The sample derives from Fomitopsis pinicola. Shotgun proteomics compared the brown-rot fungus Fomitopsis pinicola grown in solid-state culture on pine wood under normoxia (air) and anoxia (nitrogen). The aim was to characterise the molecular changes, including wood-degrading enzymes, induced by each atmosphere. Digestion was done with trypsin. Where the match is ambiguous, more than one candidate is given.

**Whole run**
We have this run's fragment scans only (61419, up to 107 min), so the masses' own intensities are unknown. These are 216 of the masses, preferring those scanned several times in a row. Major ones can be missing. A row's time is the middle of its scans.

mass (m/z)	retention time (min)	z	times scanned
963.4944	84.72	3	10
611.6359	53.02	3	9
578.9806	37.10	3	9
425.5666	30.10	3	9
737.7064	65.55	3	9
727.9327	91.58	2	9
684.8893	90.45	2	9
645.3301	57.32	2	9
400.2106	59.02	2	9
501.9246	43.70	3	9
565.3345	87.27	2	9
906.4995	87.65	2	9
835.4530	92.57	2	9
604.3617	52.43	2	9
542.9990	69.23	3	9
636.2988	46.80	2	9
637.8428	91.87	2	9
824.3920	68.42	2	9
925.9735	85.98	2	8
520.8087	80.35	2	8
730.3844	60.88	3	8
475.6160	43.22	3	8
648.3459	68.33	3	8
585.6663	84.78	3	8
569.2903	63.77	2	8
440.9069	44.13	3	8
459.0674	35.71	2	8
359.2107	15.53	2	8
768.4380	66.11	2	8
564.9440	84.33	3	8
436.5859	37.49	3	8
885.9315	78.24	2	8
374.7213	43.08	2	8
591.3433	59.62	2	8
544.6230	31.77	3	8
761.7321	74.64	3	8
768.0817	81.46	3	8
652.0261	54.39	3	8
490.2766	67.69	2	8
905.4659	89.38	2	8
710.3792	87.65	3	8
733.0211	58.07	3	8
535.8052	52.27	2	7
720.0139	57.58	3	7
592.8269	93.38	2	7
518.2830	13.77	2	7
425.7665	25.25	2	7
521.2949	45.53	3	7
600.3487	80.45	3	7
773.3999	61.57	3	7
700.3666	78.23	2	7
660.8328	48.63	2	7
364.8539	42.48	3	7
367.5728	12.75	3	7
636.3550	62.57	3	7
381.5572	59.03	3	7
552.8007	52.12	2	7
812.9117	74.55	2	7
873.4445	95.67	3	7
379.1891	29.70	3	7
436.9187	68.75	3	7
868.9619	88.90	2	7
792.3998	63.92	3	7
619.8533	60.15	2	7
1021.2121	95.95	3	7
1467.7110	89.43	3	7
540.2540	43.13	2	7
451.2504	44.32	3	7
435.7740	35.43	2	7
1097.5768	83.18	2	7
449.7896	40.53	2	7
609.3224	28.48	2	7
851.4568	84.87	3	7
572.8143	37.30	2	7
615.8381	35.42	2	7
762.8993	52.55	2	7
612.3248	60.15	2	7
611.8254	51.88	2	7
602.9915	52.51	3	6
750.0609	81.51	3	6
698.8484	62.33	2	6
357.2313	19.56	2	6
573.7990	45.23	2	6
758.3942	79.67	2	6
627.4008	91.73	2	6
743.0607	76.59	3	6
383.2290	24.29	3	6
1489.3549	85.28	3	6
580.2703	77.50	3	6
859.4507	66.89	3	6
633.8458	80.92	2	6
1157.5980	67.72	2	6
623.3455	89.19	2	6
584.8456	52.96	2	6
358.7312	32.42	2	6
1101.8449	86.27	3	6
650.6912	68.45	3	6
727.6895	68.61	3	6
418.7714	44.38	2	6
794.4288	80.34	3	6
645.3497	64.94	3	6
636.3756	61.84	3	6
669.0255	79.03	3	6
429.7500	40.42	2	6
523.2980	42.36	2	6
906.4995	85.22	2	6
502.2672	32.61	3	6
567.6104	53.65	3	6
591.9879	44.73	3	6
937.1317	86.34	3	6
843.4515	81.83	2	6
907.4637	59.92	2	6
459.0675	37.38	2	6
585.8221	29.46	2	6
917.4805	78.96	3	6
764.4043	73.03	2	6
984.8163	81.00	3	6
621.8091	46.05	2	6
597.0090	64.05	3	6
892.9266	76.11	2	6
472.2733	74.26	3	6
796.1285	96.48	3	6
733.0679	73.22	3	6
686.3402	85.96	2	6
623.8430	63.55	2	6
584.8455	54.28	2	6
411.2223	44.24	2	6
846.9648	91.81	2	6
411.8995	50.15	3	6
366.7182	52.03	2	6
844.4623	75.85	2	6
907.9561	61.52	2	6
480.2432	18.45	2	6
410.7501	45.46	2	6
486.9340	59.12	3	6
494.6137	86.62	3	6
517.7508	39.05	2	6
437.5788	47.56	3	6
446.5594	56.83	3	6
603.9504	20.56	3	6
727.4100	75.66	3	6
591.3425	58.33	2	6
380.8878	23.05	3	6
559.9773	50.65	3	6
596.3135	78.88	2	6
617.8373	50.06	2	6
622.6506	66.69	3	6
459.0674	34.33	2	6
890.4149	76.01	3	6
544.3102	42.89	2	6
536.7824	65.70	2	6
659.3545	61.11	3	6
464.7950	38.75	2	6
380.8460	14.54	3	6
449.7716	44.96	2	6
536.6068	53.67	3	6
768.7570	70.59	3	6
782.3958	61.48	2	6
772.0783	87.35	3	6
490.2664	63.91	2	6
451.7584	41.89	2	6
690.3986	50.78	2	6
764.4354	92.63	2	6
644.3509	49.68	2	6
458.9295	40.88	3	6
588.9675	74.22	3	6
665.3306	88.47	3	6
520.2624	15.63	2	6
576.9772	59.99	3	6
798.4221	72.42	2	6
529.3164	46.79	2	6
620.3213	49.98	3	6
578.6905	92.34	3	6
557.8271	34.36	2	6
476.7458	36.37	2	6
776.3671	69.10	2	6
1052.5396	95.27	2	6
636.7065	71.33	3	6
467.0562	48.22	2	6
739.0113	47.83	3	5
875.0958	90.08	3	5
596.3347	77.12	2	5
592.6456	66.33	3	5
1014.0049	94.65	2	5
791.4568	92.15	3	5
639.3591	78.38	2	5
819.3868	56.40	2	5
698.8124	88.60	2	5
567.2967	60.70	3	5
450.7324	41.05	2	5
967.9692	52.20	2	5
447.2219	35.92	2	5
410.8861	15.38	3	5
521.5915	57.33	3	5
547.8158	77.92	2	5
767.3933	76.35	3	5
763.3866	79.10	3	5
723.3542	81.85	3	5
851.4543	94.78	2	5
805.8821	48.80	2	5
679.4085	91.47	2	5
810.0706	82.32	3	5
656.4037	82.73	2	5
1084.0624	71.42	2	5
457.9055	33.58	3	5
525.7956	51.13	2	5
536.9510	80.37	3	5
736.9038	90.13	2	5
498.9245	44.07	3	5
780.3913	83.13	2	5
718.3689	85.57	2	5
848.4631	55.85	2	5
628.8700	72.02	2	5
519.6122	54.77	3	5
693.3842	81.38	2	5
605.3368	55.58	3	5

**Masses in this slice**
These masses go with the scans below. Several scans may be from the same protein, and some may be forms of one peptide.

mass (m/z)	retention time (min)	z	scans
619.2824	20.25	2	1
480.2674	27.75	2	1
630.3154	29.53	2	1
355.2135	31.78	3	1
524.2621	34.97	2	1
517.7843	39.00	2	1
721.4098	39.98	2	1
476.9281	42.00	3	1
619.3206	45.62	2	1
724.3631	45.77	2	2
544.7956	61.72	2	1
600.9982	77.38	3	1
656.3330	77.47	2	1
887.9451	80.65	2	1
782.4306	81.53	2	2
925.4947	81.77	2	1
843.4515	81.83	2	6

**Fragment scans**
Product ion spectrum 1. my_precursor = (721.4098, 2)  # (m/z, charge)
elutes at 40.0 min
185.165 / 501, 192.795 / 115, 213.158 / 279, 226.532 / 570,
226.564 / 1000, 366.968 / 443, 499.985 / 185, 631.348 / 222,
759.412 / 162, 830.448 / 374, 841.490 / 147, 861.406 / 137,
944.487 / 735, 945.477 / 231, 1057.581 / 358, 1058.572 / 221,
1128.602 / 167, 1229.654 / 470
Marked peaks:
631.35 y6
759.41 y7
830.45 y8
944.49 y9
1057.58 y10
1128.60 y11
1229.65 y12
213.16 b2
185.17 a2
Likeliest peptide: IVTALNAQQATGVR
Chance of being right: 99%
Protein: Myosin 5 (FOMPIDRAFT_100965, S8DW45, Fomitopsis schrenkii)

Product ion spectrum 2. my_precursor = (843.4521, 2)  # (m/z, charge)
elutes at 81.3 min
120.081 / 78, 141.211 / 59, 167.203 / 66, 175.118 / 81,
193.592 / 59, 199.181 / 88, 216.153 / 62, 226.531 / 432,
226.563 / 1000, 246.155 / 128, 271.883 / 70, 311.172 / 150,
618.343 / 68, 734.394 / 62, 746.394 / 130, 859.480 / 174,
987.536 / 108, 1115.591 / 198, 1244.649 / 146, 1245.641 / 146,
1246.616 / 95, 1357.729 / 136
Marked peaks:
175.12 y1
246.16 y2
618.34 y5
746.39 y6
859.48 y7
987.54 y8
1115.59 y9
1244.65 y10
1357.73 y11
734.39 y12-H2O++
311.17 b3-H2O
Likeliest peptide: VTQLEQQLQQMIAR
Chance of being right: 99%
Protein: Myosin 5 (FOMPIDRAFT_100965, S8DW45, Fomitopsis schrenkii)

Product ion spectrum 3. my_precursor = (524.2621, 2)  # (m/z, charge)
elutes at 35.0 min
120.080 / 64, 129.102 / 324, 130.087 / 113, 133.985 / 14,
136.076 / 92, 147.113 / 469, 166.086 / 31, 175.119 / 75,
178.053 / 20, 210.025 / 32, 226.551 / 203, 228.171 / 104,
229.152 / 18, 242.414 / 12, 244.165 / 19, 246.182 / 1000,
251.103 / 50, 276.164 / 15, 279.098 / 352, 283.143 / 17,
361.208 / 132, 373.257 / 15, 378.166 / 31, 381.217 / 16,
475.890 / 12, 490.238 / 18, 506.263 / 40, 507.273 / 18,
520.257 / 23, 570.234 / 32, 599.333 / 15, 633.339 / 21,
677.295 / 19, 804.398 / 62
Marked peaks: no assignments
Likeliest peptide: no confident match

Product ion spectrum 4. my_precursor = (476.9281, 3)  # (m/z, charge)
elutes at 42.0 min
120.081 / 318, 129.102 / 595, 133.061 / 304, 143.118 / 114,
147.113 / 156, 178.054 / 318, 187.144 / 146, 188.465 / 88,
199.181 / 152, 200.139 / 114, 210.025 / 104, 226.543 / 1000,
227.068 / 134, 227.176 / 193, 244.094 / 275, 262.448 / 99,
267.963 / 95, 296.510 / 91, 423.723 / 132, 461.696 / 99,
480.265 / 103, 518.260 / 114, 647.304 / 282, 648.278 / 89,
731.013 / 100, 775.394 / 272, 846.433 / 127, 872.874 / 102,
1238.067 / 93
Marked peaks:
518.26 y4
647.30 y5
775.39 y6
846.43 y7
423.72 y7++
480.27 y8++
244.09 b2
227.07 b2-NH3
Likeliest peptide: DQLLLAKEDVER
Chance of being right: 99%
Protein: Myosin 5 (FOMPIDRAFT_100965, S8DW45, Fomitopsis schrenkii)

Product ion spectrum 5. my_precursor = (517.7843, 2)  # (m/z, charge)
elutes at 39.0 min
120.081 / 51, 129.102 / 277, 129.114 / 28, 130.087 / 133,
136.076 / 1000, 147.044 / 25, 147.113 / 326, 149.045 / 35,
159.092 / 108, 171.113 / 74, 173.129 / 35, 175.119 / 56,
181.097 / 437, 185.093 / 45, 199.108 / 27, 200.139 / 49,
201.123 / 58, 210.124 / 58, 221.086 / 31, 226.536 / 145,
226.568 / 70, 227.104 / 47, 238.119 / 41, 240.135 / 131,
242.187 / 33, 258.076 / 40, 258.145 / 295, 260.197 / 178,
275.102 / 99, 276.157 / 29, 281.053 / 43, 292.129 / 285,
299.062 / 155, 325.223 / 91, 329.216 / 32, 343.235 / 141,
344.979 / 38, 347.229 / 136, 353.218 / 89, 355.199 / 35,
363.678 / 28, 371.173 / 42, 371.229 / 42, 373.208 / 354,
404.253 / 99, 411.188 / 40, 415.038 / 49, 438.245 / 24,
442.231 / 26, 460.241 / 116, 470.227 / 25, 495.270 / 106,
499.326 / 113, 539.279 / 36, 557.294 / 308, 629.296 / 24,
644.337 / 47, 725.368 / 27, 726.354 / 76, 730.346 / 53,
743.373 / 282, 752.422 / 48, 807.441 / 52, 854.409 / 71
Marked peaks: no assignments
Likeliest peptide: unassigned

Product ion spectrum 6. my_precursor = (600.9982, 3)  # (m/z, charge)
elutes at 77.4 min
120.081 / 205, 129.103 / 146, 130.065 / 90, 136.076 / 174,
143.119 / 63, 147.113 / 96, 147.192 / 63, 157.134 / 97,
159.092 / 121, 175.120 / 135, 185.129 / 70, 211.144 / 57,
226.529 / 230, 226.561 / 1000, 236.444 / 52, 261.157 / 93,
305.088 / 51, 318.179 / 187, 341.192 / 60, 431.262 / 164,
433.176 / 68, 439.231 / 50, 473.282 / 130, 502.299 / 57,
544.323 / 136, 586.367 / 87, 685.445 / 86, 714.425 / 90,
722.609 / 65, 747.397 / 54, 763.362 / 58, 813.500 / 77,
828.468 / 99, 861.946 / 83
Marked peaks:
175.12 y1
473.28 y4
586.37 y5
685.45 y6
813.50 y7
120.08 immonium F
159.09 immonium W
Likeliest peptide: KAWEFTPQQVLGQLR
Chance of being right: 90%
Protein: Myosin 5 (FOMPIDRAFT_100965, S8DW45, Fomitopsis schrenkii)

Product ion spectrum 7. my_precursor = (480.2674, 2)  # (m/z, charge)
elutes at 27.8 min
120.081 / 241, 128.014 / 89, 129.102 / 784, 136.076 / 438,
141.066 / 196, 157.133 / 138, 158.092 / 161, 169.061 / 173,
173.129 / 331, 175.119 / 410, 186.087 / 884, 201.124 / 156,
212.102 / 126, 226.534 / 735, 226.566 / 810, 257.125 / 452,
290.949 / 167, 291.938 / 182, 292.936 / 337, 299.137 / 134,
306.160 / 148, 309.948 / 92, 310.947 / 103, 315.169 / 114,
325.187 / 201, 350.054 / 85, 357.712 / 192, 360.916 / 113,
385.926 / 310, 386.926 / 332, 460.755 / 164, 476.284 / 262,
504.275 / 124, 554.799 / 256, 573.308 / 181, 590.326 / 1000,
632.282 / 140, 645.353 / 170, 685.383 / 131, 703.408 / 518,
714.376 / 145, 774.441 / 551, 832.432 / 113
Marked peaks:
175.12 y1
476.28 y4
590.33 y5
703.41 y6
774.44 y7
186.09 b2
257.13 b3
169.06 b2-NH3
158.09 a2
315.17 int. LNS
Likeliest peptide: ANALNSLTR
Chance of being right: 99%
Protein: Myosin 5 (FOMPIDRAFT_100965, S8DW45, Fomitopsis schrenkii)

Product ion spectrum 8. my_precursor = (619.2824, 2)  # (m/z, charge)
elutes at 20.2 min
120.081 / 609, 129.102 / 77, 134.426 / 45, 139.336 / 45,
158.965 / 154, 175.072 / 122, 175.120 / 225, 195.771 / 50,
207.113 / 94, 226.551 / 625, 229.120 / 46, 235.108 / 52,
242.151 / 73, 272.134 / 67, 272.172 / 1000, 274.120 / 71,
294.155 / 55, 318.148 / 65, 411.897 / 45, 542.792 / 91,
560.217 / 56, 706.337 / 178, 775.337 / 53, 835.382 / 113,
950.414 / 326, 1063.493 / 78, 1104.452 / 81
Marked peaks:
175.12 y1
706.34 y6
835.38 y7
950.41 y8
1063.49 y9
175.07 b2
Likeliest peptide: SSLDESSEVER
Chance of being right: 95%
Protein: Myosin 5 (FOMPIDRAFT_100965, S8DW45, Fomitopsis schrenkii)

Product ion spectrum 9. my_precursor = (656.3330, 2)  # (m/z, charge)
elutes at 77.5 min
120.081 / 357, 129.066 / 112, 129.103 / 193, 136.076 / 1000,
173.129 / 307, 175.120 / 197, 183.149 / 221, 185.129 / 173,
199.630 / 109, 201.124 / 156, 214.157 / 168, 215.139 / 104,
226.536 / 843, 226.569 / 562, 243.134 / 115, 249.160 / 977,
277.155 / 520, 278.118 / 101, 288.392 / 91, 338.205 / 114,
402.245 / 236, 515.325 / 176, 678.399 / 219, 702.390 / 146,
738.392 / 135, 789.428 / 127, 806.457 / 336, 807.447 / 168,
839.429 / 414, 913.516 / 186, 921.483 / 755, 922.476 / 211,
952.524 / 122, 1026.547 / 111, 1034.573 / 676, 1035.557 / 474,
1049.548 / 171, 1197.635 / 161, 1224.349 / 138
Marked peaks:
175.12 y1
738.39 y6
839.43 y7
952.52 y8
1049.55 y9
120.08 immonium F
136.08 immonium Y
Likeliest peptide: DFPLTGYTELR
Chance of being right: 99%
Protein: NADHdehydrogenase (FOMPIDRAFT_159288, S8FLC7, Fomitopsis schrenkii)

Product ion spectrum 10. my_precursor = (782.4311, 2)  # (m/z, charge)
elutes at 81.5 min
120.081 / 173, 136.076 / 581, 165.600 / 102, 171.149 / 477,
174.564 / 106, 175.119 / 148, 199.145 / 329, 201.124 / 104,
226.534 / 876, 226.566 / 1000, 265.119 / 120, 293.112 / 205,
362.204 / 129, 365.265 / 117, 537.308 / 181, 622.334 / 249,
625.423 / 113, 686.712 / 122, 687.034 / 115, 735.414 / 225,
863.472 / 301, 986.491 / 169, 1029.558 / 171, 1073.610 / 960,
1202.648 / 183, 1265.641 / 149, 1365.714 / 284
Marked peaks:
175.12 y1
622.33 y5
735.41 y6
863.47 y7
1073.61 y9
537.31 y9++
1202.65 y10
1365.71 y11
199.15 b2
362.20 b3
171.15 a2
265.12 int. YE-CO
293.11 int. YE
120.08 immonium F
136.08 immonium Y
Likeliest peptide: VVYEPLQLTQAFR
Chance of being right: 99%
Protein: NADHdehydrogenase (FOMPIDRAFT_159288, S8FLC7, Fomitopsis schrenkii)

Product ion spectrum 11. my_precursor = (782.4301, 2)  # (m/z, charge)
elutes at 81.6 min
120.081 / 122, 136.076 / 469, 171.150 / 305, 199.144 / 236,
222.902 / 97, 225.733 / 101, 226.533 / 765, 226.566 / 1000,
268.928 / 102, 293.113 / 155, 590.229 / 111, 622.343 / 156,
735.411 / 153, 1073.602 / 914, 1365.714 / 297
The same precursor as scan 10 and at about the same time. Recurring here: that scan's b2, y6, y9 and y11.
Marked peaks:
735.41 y6
1073.60 y9
1365.71 y11
199.14 b2
171.15 a2
293.11 int. YE
120.08 immonium F
136.08 immonium Y
Likeliest peptide: VVYEPLQLTQAFR
Chance of being right: 90%
Protein: NADHdehydrogenase (FOMPIDRAFT_159288, S8FLC7, Fomitopsis schrenkii)

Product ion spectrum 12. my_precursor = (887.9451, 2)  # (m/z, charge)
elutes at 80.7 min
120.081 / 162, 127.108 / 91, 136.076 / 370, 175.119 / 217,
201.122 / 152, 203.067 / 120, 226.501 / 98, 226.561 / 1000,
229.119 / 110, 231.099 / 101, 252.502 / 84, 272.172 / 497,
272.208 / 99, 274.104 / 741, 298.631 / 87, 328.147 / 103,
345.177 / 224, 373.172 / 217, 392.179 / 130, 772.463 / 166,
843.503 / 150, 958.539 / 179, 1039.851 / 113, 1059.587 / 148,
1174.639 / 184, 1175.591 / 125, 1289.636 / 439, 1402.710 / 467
Marked peaks:
175.12 y1
772.46 y7
843.50 y8
958.54 y9
1059.59 y10
1289.64 y12
1402.71 y13
203.07 b2
274.10 b3
373.17 b4
345.18 a4
201.12 int. ID-CO
229.12 int. ID
Likeliest peptide: SDAVIDDTDAALQLATR
Chance of being right: 99%
Protein: Myosin 5 (FOMPIDRAFT_100965, S8DW45, Fomitopsis schrenkii)

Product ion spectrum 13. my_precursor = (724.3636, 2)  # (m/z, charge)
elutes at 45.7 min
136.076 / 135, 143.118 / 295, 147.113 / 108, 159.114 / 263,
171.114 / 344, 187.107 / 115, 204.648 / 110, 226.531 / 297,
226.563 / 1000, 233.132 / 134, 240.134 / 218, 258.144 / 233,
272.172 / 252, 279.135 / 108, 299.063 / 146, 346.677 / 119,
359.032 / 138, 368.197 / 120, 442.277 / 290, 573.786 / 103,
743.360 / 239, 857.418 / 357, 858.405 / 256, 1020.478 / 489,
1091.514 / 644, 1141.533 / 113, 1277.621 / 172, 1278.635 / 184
Marked peaks:
272.17 y2
442.28 y4
743.36 y7
857.42 y8
1020.48 y9
1091.51 y10
1277.62 y12
171.11 b2
258.14 b3
240.13 b3-H2O
143.12 a2
159.11 int. VS-CO
187.11 int. VS
136.08 immonium Y
1278.64 y12 isotope
Likeliest peptide: AVSVAYNGEDGLPR
Chance of being right: 99%
Protein: Myosin 5 (FOMPIDRAFT_100965, S8DW45, Fomitopsis schrenkii)

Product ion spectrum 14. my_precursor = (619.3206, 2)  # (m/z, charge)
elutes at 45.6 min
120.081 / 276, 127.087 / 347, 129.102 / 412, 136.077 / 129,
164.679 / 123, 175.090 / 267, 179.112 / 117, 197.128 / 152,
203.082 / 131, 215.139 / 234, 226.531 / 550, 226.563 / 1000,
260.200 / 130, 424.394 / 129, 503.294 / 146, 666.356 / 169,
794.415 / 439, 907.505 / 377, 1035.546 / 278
Marked peaks:
503.29 y4
666.36 y5
794.42 y6
907.51 y7
1035.55 y8
203.08 b2
175.09 a2
136.08 immonium Y
Likeliest peptide: AMQIQYNITR
Chance of being right: 99%
Protein: Myosin 5 (FOMPIDRAFT_100965, S8DW45, Fomitopsis schrenkii)

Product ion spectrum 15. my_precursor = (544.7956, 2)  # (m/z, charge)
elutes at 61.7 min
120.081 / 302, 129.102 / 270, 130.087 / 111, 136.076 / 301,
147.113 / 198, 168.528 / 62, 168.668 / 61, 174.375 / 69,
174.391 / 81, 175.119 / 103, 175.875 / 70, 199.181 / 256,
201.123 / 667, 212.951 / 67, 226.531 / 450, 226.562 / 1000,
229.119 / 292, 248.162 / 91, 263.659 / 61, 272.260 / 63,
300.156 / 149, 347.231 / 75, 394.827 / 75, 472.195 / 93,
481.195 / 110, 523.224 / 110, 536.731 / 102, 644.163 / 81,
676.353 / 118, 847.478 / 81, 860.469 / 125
Marked peaks:
147.11 y1
248.16 y2
347.23 y3
676.35 y6
860.47 y8
229.12 b2
300.16 b3
129.10 y1-H2O
130.09 y1-NH3
201.12 a2
Likeliest peptide: DLALDVDVTK
Chance of being right: 99%
Protein: Myosin 5 (FOMPIDRAFT_100965, S8DW45, Fomitopsis schrenkii)

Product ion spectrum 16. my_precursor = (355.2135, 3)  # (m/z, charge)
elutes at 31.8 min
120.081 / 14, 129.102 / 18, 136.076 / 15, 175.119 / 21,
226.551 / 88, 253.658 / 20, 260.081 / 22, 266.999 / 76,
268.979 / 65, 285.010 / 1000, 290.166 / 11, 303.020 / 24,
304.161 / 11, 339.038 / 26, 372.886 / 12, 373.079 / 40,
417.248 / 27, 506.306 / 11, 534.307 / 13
Marked peaks:
175.12 y1
304.16 y2
417.25 y3
534.31 b4
506.31 a4
136.08 immonium Y
Likeliest peptide: IRTYLLER
Chance of being right: 90%
Protein: Myosin 5 (FOMPIDRAFT_100965, S8DW45, Fomitopsis schrenkii)

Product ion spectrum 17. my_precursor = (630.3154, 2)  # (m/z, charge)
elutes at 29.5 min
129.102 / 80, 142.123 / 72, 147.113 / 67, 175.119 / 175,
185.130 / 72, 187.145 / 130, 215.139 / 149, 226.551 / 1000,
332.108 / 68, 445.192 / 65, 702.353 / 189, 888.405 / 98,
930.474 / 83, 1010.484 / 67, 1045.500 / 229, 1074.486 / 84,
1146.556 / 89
Marked peaks:
175.12 y1
702.35 y6
930.47 y8
1045.50 y9
1146.56 y10
215.14 b2
445.19 b4
187.15 a2
185.13 int. LA
332.11 int. TDD
Likeliest peptide: LTDDLAQQAER
Chance of being right: 99%
Protein: Myosin 5 (FOMPIDRAFT_100965, S8DW45, Fomitopsis schrenkii)

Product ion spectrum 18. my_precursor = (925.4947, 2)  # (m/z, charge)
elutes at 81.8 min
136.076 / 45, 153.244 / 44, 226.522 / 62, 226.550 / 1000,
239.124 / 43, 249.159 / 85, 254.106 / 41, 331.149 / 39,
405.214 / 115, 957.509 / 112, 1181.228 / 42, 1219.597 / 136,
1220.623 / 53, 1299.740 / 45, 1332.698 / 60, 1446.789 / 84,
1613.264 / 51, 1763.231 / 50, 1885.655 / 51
Marked peaks:
957.51 y9
1219.60 y11
1332.70 y12
405.21 b3
249.16 a2
136.08 immonium Y
Likeliest peptide: YIQILFDGQQEIVGAR
Chance of being right: 90%
Protein: Myosin 5 (FOMPIDRAFT_100965, S8DW45, Fomitopsis schrenkii)

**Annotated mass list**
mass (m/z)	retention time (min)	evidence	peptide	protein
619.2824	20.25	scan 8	SSLDESSEVER	Myosin 5 (S8DW45)
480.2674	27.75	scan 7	ANALNSLTR	Myosin 5 (S8DW45)
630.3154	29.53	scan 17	LTDDLAQQAER	Myosin 5 (S8DW45)
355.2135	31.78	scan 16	IRTYLLER	Myosin 5 (S8DW45)
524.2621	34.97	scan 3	unknown	-
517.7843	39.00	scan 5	unknown	-
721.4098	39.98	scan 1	IVTALNAQQATGVR	Myosin 5 (S8DW45)
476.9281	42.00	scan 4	DQLLLAKEDVER	Myosin 5 (S8DW45)
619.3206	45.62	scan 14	AMQIQYNITR	Myosin 5 (S8DW45)
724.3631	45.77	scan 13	AVSVAYNGEDGLPR	Myosin 5 (S8DW45)
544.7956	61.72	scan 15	DLALDVDVTK	Myosin 5 (S8DW45)
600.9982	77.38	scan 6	KAWEFTPQQVLGQLR	Myosin 5 (S8DW45)
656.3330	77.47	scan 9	DFPLTGYTELR	NADHdehydrogenase (S8FLC7)
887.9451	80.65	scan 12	SDAVIDDTDAALQLATR	Myosin 5 (S8DW45)
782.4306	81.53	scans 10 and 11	VVYEPLQLTQAFR	NADHdehydrogenase (S8FLC7)
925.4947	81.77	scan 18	YIQILFDGQQEIVGAR	Myosin 5 (S8DW45)
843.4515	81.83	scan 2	VTQLEQQLQQMIAR	Myosin 5 (S8DW45)

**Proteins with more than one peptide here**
- Scans 1, 2, 4, 6, 7, 8, 12, 13, 14, 15, 16, 17 and 18: 13 peptides of Myosin 5 (FOMPIDRAFT_100965, S8DW45, Fomitopsis schrenkii). These scans cover residues 201-211, 240-263, 293-302, 365-381, 406-419, 715-729, 1002-1015, 1041-1052, 1071-1081, 1120-1128, 1206-1219 and 1491-1500 of its 1633 residues.
- Scans 9, 10 and 11: 2 peptides of NADHdehydrogenase (FOMPIDRAFT_159288, S8FLC7, Fomitopsis schrenkii). These scans cover residues 206-216 and 224-236 of its 274 residues.